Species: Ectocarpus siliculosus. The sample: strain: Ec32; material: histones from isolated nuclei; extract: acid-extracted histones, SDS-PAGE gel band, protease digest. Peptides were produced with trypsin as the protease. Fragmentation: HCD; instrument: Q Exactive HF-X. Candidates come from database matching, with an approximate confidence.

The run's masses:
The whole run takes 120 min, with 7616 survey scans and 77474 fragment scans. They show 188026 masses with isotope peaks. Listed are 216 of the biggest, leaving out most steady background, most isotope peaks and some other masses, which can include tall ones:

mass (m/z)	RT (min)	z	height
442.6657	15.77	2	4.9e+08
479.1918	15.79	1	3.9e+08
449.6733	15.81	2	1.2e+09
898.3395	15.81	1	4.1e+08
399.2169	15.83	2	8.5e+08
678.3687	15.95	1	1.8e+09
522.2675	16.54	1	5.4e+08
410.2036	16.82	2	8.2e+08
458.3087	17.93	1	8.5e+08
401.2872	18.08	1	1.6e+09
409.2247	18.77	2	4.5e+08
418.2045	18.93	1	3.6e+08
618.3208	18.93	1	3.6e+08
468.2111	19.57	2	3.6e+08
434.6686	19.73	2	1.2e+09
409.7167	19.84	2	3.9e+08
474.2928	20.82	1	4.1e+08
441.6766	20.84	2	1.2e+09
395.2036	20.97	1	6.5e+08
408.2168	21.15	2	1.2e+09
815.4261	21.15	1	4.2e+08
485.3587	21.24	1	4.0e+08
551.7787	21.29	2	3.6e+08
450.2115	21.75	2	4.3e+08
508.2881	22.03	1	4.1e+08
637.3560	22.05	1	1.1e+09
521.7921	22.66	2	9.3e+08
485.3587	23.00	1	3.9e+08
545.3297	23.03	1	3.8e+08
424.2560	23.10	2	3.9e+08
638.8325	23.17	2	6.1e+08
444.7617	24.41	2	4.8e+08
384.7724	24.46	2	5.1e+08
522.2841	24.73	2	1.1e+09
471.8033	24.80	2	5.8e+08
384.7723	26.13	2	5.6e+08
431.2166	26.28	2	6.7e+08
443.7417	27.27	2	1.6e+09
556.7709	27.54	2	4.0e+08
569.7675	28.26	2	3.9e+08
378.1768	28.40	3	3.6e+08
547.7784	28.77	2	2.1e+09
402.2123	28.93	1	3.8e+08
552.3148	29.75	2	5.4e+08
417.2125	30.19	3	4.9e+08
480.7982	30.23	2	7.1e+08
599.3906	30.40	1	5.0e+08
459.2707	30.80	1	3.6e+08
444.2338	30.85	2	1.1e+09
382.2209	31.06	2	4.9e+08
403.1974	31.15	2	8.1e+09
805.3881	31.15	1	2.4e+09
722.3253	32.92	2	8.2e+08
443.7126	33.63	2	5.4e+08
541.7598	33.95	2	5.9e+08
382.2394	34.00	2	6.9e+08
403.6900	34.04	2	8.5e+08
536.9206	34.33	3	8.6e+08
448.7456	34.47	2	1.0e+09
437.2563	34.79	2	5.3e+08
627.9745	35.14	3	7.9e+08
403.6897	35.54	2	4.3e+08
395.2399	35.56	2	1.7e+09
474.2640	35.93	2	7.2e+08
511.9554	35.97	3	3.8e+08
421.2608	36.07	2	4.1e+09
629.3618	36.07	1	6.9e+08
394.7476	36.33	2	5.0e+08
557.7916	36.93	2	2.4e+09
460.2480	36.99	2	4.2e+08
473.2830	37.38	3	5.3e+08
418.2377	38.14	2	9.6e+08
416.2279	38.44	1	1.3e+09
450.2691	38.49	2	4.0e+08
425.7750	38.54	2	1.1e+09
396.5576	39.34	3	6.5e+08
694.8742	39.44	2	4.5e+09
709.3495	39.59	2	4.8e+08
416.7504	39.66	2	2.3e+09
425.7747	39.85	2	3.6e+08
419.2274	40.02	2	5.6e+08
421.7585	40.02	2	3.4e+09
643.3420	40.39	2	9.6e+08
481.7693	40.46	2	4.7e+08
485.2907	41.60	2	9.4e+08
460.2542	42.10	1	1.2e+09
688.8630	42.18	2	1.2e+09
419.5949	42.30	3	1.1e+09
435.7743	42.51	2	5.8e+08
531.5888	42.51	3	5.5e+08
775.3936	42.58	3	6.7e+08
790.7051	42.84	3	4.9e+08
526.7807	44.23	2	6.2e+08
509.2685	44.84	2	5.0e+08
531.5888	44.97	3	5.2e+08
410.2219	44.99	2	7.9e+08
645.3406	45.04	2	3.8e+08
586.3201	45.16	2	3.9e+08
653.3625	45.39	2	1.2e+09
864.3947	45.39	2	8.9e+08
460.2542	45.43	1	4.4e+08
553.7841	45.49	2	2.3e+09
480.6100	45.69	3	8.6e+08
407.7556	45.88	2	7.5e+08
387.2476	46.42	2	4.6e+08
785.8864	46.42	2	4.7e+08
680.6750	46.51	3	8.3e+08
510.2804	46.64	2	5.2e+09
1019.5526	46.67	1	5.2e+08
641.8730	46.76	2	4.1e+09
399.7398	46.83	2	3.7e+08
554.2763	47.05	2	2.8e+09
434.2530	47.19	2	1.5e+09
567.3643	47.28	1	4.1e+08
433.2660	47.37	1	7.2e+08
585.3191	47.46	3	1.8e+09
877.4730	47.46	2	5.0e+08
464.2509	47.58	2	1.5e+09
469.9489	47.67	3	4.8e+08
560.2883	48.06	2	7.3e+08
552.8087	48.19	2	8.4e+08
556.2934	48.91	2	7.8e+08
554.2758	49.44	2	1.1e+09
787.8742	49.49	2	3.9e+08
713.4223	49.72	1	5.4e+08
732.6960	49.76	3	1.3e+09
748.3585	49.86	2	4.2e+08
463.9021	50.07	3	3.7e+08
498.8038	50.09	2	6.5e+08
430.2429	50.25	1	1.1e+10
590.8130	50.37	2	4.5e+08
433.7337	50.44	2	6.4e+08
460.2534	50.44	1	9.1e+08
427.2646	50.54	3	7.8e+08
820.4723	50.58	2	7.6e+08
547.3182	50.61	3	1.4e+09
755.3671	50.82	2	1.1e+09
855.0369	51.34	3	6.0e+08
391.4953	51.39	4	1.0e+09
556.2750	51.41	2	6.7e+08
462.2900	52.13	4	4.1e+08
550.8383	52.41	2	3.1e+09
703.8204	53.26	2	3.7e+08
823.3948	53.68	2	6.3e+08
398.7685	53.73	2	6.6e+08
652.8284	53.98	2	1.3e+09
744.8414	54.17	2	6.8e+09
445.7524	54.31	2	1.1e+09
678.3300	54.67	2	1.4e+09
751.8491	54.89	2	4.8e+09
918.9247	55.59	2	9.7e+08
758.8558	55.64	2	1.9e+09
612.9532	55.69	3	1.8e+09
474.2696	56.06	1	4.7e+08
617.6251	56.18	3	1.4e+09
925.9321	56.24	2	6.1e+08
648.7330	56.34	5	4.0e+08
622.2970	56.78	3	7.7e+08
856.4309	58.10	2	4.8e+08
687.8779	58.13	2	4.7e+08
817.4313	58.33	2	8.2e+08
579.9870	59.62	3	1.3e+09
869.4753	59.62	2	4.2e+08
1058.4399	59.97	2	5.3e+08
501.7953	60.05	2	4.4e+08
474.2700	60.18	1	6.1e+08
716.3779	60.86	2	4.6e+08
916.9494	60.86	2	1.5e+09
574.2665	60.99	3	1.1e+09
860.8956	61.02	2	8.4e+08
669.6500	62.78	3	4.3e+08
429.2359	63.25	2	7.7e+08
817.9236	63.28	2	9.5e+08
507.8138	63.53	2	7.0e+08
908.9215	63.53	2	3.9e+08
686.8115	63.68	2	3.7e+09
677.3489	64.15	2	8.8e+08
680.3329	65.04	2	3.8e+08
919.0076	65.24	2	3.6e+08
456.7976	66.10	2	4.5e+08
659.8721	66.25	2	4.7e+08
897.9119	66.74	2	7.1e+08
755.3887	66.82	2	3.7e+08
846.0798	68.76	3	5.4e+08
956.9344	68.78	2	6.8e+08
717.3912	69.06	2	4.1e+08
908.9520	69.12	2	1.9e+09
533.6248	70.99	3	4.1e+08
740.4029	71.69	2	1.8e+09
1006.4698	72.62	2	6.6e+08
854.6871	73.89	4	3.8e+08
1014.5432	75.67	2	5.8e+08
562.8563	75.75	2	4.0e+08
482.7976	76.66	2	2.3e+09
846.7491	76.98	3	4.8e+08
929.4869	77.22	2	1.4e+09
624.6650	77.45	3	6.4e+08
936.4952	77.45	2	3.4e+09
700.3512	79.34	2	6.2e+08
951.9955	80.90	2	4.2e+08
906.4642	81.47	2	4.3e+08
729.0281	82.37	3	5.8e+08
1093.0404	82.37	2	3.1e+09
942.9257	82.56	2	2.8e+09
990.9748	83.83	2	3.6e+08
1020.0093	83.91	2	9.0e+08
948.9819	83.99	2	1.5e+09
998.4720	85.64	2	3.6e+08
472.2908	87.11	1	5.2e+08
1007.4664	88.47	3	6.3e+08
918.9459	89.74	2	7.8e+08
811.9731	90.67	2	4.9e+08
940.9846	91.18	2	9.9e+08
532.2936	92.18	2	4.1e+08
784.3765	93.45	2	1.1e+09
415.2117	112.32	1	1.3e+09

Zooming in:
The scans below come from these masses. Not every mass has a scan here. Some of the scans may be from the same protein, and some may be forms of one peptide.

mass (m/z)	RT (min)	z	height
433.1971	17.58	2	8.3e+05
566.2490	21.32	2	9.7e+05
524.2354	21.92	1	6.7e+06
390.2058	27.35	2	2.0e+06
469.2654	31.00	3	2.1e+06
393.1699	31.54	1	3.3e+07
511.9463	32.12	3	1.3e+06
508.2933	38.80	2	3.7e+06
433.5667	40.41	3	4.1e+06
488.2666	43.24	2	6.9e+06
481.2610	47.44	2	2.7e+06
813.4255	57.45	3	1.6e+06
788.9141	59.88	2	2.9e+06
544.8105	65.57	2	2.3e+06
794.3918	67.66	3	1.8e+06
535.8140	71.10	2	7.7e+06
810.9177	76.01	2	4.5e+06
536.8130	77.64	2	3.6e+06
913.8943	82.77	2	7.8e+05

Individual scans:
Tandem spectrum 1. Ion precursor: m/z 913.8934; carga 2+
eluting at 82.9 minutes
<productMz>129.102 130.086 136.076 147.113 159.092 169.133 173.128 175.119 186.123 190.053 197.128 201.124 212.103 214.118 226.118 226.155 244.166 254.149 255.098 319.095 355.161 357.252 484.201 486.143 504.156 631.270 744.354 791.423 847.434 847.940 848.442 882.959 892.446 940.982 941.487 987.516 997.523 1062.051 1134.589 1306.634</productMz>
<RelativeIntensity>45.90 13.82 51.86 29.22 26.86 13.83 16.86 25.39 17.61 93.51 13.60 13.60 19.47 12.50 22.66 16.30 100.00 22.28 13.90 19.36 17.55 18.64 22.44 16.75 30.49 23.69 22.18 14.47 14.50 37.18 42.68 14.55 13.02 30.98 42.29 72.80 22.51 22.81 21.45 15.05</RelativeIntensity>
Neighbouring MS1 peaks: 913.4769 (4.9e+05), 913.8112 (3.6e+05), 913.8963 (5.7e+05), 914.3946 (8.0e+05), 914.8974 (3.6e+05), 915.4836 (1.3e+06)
Call: (ac)-M(ox)ESDGDFPQEEFLPK [very high, 99%]
Protein: Farnesyl pyrophosphate synthase (FPPS, D8LGP5)
Peak annotations:
mz,ion
244.166,y2
190.053,b1
987.516,y8
129.102,y1-18
147.113,y1
631.270,int PQEEF
484.201,int PQEE
744.354,int PQEEFL
1134.589,y9
319.095,b2
357.252,y3
355.161,int PQE
226.155,y2-18
1306.634,y11
255.098,b2-64
130.086,y1-17

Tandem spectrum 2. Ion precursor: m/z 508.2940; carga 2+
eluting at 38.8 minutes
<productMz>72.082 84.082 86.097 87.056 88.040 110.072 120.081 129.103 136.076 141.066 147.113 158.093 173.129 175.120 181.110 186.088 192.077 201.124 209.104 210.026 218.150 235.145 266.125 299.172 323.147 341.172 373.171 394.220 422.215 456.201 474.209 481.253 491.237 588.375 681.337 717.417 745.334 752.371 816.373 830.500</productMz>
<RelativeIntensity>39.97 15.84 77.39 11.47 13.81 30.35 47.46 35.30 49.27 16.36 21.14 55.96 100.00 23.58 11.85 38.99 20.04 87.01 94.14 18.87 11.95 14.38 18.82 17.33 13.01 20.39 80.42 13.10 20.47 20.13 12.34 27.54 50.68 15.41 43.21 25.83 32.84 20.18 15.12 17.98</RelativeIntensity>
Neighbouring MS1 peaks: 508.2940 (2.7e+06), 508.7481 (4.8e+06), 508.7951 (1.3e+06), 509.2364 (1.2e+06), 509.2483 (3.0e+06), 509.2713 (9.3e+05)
Call: NALEATVVAK [very high, 99%]
Protein: Uncharacterized protein (Esi_0008_0007, D7G6T8)
Peak annotations:
mz,ion
201.124,y2-17
86.097,immonium L/I
158.093,a2
72.082,immonium V
186.088,b2
129.103,y1-18
717.417,y7
147.113,y1
830.500,y8
299.172,b3
84.082,immonium K-17
588.375,y6
218.150,y2
87.056,a1

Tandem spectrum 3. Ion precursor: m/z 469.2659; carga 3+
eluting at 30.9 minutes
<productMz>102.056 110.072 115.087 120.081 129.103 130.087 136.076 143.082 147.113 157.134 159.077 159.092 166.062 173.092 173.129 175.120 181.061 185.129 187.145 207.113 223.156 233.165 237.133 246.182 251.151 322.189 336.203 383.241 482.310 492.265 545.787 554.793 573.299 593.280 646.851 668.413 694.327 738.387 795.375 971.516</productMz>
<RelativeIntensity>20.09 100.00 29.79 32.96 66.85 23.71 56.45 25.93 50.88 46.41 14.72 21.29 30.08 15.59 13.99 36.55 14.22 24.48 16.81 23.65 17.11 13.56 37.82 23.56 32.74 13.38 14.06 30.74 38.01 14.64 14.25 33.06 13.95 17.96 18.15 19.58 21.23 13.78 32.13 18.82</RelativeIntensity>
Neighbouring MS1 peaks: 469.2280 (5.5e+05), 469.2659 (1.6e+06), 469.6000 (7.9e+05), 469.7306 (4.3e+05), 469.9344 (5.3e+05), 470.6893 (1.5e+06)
Call: LALHSSESVVHVK [very high, 99%]
Protein: Uncharacterized protein (Esi_0008_0007, D7G6T8)
Peak annotations:
mz,ion
110.072,immonium H
129.103,y1-18
147.113,y1
157.134,a2
482.310,y4
237.133,int VH
554.793,y10(2+)
251.151,int LH
383.241,y3
185.129,b2
130.087,y1-17
246.182,y2
102.056,immonium E
668.413,y6
971.516,y9
646.851,y12(2+)
223.156,int LH-28
545.787,y10-18(2+)
336.203,int VVH
738.387,b7
322.189,int ALH

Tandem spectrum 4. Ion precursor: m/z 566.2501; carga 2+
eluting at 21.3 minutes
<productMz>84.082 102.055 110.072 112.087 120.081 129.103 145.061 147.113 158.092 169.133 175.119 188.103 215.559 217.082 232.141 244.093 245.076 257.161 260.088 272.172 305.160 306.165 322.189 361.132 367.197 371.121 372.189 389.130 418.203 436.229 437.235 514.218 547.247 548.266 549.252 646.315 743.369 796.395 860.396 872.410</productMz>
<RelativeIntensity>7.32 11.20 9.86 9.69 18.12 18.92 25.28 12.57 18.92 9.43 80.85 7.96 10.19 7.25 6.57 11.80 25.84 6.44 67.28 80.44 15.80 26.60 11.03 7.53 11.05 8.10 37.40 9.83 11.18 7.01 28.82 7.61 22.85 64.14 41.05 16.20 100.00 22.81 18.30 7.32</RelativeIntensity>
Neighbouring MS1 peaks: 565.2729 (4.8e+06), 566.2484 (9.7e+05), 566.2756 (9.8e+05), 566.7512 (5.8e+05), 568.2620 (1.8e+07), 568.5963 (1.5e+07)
Call: SGDEPVENER [very high, 99%]
Protein: Uncharacterized protein (Esi_0008_0007, D7G6T8)
Peak annotations:
mz,ion
743.369,y6
175.119,y1
260.088,b3
372.189,y6(2+)
245.076,int DE
145.061,b2
547.247,y4
158.092,y1-17
646.315,y5
244.093,int EN
102.055,immonium E
418.203,y3
389.130,b4
112.087,immonium R-17
371.121,b4-18
514.218,y9-17(2+)
872.410,y7
217.082,int DE-28

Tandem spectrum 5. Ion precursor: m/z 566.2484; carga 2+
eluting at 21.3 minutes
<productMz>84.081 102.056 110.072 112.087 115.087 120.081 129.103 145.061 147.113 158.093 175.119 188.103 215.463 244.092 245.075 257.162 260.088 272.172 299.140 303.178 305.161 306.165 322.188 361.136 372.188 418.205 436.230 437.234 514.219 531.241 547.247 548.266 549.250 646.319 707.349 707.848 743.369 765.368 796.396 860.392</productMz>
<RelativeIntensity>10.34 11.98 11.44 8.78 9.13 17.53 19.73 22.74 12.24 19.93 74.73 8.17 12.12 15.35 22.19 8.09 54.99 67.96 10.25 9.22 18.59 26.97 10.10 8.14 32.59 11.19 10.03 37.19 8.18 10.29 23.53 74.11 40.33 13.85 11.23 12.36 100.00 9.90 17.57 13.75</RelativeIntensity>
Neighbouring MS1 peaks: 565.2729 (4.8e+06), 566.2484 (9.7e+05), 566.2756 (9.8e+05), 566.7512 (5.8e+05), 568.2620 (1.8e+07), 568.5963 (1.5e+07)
The same precursor as scan 4 and at about the same time. Recurring here: scan 4's b2, b3, y1, y3, y4, y5, y6 and y6(2+).
Call: SGDEPVENER [very high, 99%]
Protein: Uncharacterized protein (Esi_0008_0007, D7G6T8)
Peak annotations:
mz,ion
743.369,y6
175.119,y1
260.088,b3
372.188,y6(2+)
547.247,y4
145.061,b2
158.093,y1-17
646.319,y5
102.056,immonium E
418.205,y3
112.087,immonium R-17
514.219,y9-17(2+)

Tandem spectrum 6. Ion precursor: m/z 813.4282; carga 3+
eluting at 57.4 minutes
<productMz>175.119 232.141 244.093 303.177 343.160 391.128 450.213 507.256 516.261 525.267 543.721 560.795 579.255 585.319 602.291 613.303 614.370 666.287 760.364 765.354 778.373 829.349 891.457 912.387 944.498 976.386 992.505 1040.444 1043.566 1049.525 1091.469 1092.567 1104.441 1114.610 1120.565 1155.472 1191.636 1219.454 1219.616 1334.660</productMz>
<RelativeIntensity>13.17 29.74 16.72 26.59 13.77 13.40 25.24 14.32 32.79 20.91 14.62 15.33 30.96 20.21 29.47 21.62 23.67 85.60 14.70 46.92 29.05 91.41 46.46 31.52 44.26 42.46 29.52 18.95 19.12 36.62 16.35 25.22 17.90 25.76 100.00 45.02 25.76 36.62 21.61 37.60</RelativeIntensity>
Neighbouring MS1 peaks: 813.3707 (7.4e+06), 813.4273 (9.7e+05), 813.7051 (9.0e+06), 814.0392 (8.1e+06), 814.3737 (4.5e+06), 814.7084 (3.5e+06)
Call: M(ox)RPLAPSEAQQVAVGC(pam)VPIAASR [very low, 35%] or another sequence or form [moderate, 65%]
Protein: Uncharacterized protein (Esi_0008_0007, D7G6T8), if the peptide is right
Peak annotations:
mz,ion
944.498,y9
1114.610,y11
613.303,b11(2+)
585.319,b5
1043.566,y10
175.119,y1

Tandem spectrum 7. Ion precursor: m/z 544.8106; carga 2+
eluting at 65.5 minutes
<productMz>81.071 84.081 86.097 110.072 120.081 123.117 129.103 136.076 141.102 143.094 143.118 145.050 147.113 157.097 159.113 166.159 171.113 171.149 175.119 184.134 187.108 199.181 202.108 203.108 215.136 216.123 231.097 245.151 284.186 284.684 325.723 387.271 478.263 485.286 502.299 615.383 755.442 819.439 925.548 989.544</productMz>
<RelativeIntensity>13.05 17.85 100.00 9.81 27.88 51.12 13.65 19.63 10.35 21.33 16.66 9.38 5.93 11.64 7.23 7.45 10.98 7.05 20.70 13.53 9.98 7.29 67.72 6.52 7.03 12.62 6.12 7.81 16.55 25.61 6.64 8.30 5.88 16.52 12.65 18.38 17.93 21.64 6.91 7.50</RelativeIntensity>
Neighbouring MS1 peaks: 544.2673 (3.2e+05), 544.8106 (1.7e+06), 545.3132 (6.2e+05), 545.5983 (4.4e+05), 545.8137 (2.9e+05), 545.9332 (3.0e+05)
Call: VGLGM(ox)LDLVR [very high, 99%]
Protein: Uncharacterized protein (Esi_0008_0007, D7G6T8)
Peak annotations:
mz,ion
86.097,immonium L/I
819.439,y7
175.119,y1
615.383,y5
755.442,y7-64
129.103,a2
502.299,y4
157.097,b2
387.271,y3
989.544,y9
925.548,y9-64

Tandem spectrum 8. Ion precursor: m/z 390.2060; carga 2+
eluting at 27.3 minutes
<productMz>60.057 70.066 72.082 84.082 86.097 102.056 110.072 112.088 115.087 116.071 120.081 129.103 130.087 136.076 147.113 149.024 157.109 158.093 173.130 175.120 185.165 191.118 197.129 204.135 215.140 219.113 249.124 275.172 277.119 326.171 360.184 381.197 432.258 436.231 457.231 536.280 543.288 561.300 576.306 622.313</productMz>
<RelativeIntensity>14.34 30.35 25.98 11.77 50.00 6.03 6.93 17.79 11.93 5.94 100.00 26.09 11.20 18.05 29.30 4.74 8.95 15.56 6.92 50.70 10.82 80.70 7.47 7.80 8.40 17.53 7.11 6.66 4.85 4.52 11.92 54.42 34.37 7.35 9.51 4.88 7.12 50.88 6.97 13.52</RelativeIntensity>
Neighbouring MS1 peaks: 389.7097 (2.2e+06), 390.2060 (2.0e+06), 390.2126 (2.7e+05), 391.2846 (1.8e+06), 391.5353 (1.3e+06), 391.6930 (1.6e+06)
Call: AFESAVR [very low, 35%] or another sequence or form [moderate, 65%]
Protein: Uncharacterized protein (Esi_0008_0007, D7G6T8), if the peptide is right
Peak annotations:
mz,ion
120.081,immonium F
191.118,a2
381.197,p-18(2+)
561.300,y5
175.120,y1
432.258,y4
72.082,immonium V
112.088,immonium R-17
219.113,b2
158.093,y1-17
157.109,y1-18
543.288,y5-18
249.124,int FE-28
102.056,immonium E
277.119,int FE

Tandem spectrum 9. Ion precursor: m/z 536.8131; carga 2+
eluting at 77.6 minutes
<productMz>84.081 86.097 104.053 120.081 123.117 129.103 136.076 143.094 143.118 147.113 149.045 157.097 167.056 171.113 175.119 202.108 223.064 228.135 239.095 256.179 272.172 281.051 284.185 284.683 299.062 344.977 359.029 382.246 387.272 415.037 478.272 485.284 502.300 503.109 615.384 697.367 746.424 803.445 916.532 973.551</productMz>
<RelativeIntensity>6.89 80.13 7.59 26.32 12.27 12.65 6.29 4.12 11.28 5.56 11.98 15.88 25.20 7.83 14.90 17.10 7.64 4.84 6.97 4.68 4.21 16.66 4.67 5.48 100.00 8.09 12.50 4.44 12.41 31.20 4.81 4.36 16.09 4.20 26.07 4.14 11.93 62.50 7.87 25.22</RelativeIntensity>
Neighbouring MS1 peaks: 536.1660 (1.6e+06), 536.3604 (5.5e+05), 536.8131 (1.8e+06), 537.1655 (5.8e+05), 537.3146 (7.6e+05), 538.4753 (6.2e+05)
Compared with scan 7, the neutral mass is about 16.00 Da lighter. Recurring here: that scan's b2, y1, y3, y4 and y5. Shifted by that mass: that scan's y7 to 803.445, y9 to 973.551.
Call: VGLGMLDLVR [very high, 99%]
Protein: Uncharacterized protein (Esi_0008_0007, D7G6T8)
Peak annotations:
mz,ion
86.097,immonium L/I
803.445,y7
615.384,y5
973.551,y9
502.300,y4
157.097,b2
175.119,y1
129.103,a2
387.272,y3
746.424,y6
143.118,int GL-28
916.532,y8
171.113,int GL
104.053,immonium M
228.135,int GLG
478.272,y9-18(2+)
256.179,y2-18

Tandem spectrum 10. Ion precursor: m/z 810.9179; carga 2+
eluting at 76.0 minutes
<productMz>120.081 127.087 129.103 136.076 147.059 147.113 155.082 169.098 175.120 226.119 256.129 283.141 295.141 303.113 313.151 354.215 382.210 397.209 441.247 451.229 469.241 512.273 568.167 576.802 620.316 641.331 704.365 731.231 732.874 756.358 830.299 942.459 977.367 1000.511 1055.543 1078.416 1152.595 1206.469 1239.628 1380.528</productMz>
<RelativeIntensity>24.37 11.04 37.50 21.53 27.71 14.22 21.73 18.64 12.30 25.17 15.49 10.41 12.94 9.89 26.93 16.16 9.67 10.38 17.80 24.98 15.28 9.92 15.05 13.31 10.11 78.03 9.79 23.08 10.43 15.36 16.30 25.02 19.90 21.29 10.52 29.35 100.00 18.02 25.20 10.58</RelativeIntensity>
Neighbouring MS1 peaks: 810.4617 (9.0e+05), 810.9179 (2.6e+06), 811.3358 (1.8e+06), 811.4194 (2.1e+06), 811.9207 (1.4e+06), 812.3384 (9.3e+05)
Call: GVGPASPLSVDPFSYK [very high, 99%]
Protein: Uncharacterized protein (Esi_0008_0007, D7G6T8)
Peak annotations:
mz,ion
1152.595,y10
641.331,y5
129.103,a2
313.151,int GPAS
1239.628,y11
226.119,int GPA
942.459,y8
451.229,b6-18
120.081,immonium F
155.082,int GP
136.076,immonium Y
169.098,int PA
441.247,a6
354.215,a5
256.129,int PAS
756.358,y6
469.241,b6
147.113,y1
576.802,y10(2+)
127.087,int GP-28
1055.543,y9
732.874,y14(2+)
397.209,y3
620.316,y11(2+)
512.273,int PLSVD
704.365,y13(2+)
382.210,b5

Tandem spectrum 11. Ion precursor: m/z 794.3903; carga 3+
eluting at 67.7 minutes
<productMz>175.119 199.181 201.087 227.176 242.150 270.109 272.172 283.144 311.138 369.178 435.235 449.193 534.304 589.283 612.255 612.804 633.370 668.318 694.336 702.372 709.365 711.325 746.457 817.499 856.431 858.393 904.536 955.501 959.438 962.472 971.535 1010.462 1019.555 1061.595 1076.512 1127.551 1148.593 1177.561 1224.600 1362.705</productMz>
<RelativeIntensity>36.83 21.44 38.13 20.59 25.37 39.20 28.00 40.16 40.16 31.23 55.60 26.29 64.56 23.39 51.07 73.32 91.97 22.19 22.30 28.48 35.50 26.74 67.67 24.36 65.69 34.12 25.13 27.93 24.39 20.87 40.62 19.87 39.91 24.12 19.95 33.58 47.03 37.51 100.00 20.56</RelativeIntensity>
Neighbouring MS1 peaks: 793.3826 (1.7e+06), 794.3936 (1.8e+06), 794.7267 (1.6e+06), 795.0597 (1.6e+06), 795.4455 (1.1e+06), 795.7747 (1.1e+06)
Call: GSSGASSSSGQGLAVEDSALVVYPR [high, 90%]
Protein: Farnesyl pyrophosphate synthase (FPPS, D8LGP5)
Peak annotations:
mz,ion
633.370,y5
746.457,y6
534.304,y4
435.235,y3
1148.593,y10
1019.555,y9
175.119,y1
272.172,y2
242.150,int GLA
904.536,y8
817.499,y7

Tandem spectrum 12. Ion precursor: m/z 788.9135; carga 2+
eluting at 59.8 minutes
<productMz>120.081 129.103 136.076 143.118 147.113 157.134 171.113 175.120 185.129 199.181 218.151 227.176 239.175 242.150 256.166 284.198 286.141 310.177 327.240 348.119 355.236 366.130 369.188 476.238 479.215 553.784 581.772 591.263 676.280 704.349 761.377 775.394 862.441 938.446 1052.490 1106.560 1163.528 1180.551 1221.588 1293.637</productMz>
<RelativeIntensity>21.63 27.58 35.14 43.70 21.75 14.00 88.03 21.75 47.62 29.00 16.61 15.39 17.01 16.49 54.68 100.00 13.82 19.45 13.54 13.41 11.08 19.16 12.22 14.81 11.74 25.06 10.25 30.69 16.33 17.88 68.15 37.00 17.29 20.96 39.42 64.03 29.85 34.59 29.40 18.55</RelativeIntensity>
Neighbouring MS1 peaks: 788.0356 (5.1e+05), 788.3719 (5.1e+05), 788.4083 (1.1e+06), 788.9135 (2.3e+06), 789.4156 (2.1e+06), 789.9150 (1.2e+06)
Call: AVLIQNYAIDEEAK [very high, 99%]
Protein: Farnesyl pyrophosphate synthase (FPPS, D8LGP5)
Peak annotations:
mz,ion
284.198,b3
171.113,b2
185.129,int AI
143.118,a2
1052.490,y9
136.076,immonium Y
1180.551,y10
591.263,y5
1163.528,y10-17
199.181,int LI-28
129.103,y1-18
147.113,y1
938.446,y8
1293.637,y11
704.349,y6
218.151,y2
242.150,int IQ
227.176,int LI
476.238,y4
157.134,int AI-28
355.236,int LIQ
581.772,y10-18(2+)

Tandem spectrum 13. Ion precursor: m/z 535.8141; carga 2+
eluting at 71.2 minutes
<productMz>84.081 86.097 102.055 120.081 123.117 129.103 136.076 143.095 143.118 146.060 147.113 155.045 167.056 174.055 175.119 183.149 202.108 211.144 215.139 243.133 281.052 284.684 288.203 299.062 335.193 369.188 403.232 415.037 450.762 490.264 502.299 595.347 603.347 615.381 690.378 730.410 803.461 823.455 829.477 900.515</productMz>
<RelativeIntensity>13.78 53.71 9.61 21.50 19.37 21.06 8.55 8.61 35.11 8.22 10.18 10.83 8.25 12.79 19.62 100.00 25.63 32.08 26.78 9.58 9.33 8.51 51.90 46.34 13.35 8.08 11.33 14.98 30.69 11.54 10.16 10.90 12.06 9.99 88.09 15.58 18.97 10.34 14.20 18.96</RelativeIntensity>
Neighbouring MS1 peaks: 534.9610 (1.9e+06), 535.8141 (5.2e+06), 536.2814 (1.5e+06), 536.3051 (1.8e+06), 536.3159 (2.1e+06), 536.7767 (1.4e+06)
Call: GLPISLSDLR [very high, 99%]
Protein: Uncharacterized protein (Esi_0008_0007, D7G6T8)
Peak annotations:
mz,ion
183.149,int LP-28
690.378,y6
86.097,immonium L/I
288.203,y2
143.118,a2
211.144,int LP
450.762,y8(2+)
175.119,y1
803.461,y7
900.515,y8
603.347,y5
490.264,y4
403.232,y3

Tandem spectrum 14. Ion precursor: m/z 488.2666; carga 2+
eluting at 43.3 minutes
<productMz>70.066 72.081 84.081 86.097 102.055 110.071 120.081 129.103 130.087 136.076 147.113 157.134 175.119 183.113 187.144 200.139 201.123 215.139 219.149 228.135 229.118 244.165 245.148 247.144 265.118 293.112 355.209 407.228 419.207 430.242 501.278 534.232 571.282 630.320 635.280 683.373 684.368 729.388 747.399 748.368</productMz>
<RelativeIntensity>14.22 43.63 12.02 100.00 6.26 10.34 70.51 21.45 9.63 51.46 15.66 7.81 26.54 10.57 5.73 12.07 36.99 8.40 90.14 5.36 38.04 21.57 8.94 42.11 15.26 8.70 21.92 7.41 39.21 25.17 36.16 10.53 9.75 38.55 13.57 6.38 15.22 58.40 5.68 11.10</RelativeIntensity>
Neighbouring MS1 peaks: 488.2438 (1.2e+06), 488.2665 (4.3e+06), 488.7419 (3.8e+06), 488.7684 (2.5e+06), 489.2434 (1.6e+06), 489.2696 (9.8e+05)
Call: FVVEAPSAR [very high, 99%]
Protein: Uncharacterized protein (Esi_0008_0007, D7G6T8)
Peak annotations:
mz,ion
219.149,a2
120.081,immonium F
729.388,y7
72.081,immonium V
247.144,b2
630.320,y6
501.278,y5
175.119,y1
430.242,y4
70.066,immonium P
102.055,immonium E
Likely interfering peptide: LDLTDPM(ox)R, 2+, precursor 488.74. Ions: b2 229.118, y3 419.207, y4 534.232, y5 635.280, y6 748.368

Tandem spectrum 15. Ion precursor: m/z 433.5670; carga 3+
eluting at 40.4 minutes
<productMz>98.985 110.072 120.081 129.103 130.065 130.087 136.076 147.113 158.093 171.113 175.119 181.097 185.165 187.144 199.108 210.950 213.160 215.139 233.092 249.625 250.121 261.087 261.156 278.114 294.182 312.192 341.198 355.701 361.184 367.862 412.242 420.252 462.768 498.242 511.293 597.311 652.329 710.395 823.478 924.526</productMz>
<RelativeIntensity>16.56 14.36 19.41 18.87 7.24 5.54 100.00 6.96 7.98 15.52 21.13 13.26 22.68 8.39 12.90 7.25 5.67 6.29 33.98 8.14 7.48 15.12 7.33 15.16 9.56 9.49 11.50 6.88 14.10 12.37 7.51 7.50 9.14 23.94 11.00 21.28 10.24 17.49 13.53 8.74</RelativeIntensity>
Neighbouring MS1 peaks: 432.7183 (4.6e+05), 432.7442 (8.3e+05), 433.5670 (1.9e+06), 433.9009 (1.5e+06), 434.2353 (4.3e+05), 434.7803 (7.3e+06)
Call: YNPTLLVHGER [very high, 99%]
Protein: Uncharacterized protein (Esi_0008_0007, D7G6T8)
Peak annotations:
mz,ion
136.076,immonium Y
498.242,y4
185.165,int LV-28
597.311,y5
175.119,y1
710.395,y6
171.113,int PT-28
278.114,b2
261.087,b2-17
110.072,immonium H
361.184,y3
823.478,y7
181.097,y3(2+)
199.108,int PT
341.198,y9(3+)
511.293,y9(2+)
294.182,int PTL-18
312.192,int PTL
462.768,y8(2+)
924.526,y8
187.144,int TL-28
249.625,y4(2+)
158.093,y1-17
412.242,y7(2+)
250.121,a2
355.701,y6(2+)
215.139,int TL
213.160,int LV

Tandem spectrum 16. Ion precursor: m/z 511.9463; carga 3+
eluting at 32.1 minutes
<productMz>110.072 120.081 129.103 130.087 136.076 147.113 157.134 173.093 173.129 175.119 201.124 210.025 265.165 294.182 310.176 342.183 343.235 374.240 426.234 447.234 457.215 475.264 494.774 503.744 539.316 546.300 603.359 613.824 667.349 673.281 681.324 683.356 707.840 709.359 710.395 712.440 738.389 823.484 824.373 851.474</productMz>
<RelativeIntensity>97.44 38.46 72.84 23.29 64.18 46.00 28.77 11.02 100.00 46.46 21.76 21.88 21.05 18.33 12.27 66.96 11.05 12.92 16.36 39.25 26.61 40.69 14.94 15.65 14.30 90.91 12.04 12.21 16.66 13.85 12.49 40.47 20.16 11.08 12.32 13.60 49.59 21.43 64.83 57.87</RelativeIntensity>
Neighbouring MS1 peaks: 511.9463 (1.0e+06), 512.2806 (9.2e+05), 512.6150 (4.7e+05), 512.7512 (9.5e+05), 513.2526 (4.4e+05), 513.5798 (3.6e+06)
Call: NARDPLALHASVNR [very high, 99%]
Protein: Uncharacterized protein (Esi_0008_0007, D7G6T8)
Peak annotations:
mz,ion
110.072,immonium H
546.300,y5
342.183,b3
851.474,b8
738.389,b7
175.119,y1
475.264,y4
683.356,y6
457.215,b4
823.484,a8
667.349,b6
426.234,b8(2+)
494.774,b9(2+)
539.316,y10(2+)
710.395,y13(2+)
603.359,int PLALHA

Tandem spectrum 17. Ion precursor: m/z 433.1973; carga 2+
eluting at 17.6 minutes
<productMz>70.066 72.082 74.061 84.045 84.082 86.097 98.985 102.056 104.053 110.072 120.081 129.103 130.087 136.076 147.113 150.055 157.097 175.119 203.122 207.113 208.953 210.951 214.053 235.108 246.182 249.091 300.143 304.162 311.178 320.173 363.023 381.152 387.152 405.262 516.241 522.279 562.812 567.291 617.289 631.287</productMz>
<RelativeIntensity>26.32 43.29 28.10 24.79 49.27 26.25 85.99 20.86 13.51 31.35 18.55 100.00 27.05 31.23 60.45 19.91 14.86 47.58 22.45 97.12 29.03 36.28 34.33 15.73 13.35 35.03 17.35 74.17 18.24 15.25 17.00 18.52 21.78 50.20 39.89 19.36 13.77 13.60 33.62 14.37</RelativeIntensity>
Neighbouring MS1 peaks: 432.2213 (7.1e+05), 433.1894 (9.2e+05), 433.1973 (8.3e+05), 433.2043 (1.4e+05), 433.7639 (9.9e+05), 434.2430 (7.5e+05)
Call: unidentified

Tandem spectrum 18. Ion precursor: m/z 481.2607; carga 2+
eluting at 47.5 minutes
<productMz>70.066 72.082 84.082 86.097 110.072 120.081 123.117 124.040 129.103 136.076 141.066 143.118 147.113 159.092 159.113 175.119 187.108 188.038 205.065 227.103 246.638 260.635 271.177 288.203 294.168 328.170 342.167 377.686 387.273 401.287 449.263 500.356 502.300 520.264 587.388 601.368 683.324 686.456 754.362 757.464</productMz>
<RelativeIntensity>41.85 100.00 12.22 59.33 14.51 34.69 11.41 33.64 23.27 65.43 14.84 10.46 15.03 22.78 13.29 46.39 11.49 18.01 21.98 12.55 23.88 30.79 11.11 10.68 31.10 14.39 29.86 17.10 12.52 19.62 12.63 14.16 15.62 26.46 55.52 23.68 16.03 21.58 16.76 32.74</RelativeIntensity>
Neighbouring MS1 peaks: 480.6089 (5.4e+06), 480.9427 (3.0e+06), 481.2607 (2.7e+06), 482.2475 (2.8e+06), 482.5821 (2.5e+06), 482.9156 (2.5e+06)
Call: GM(ox)GVVDVLR [very high, 99%]
Protein: Farnesyl pyrophosphate synthase (FPPS, D8LGP5)
Peak annotations:
mz,ion
72.082,immonium V
86.097,immonium L/I
175.119,y1
757.464,y7
601.368,y5
205.065,b2
502.300,y4
141.066,b2-64
449.263,p-64(2+)
387.273,y3
271.177,y2-17
288.203,y2
Likely interfering peptide: RHPEYAVSVLLR, 3+, precursor 480.61. Ions: b2 294.168, y3 401.287, y4 500.356, b4 520.264, y5 587.388, b5 683.324, y6 686.456, b6 754.362

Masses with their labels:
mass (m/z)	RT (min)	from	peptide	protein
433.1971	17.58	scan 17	unassigned	-
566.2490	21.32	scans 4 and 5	SGDEPVENER	Uncharacterized protein (D7G6T8)
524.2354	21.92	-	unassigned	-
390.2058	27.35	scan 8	AFESAVR (only a guess)	Uncharacterized protein (D7G6T8), if the peptide is right
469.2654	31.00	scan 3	LALHSSESVVHVK	Uncharacterized protein (D7G6T8)
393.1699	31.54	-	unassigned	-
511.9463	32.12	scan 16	NARDPLALHASVNR	Uncharacterized protein (D7G6T8)
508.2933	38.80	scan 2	NALEATVVAK	Uncharacterized protein (D7G6T8)
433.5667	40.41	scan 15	YNPTLLVHGER	Uncharacterized protein (D7G6T8)
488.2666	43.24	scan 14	FVVEAPSAR	Uncharacterized protein (D7G6T8)
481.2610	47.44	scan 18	GM(ox)GVVDVLR	FPPS
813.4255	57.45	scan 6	M(ox)RPLAPSEAQQVAVGC(pam)VPIAASR (only a guess)	Uncharacterized protein (D7G6T8), if the peptide is right
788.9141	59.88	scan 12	AVLIQNYAIDEEAK	FPPS
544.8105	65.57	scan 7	VGLGM(ox)LDLVR	Uncharacterized protein (D7G6T8)
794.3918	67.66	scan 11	GSSGASSSSGQGLAVEDSALVVYPR	FPPS
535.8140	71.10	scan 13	GLPISLSDLR	Uncharacterized protein (D7G6T8)
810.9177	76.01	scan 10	GVGPASPLSVDPFSYK	Uncharacterized protein (D7G6T8)
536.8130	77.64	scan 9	VGLGMLDLVR	Uncharacterized protein (D7G6T8)
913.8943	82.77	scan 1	(ac)-M(ox)ESDGDFPQEEFLPK	FPPS

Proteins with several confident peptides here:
- Scans 1, 11, 12 and 18: 4 peptides of Farnesyl pyrophosphate synthase (FPPS, D8LGP5). These scans cover residues 1-15, 126-150, 205-213 and 431-444 of its 499 residues.
- Scans 2, 3, 4, 5, 7, 9, 10, 13, 14, 15 and 16: 9 peptides of Uncharacterized protein (Esi_0008_0007, D7G6T8). These scans cover residues 97-107, 117-129, 218-226, 230-239, 285-294, 301-314, 399-414, 424-433 and 442-451 of its 459 residues. Scans 6 and 8 may belong here too.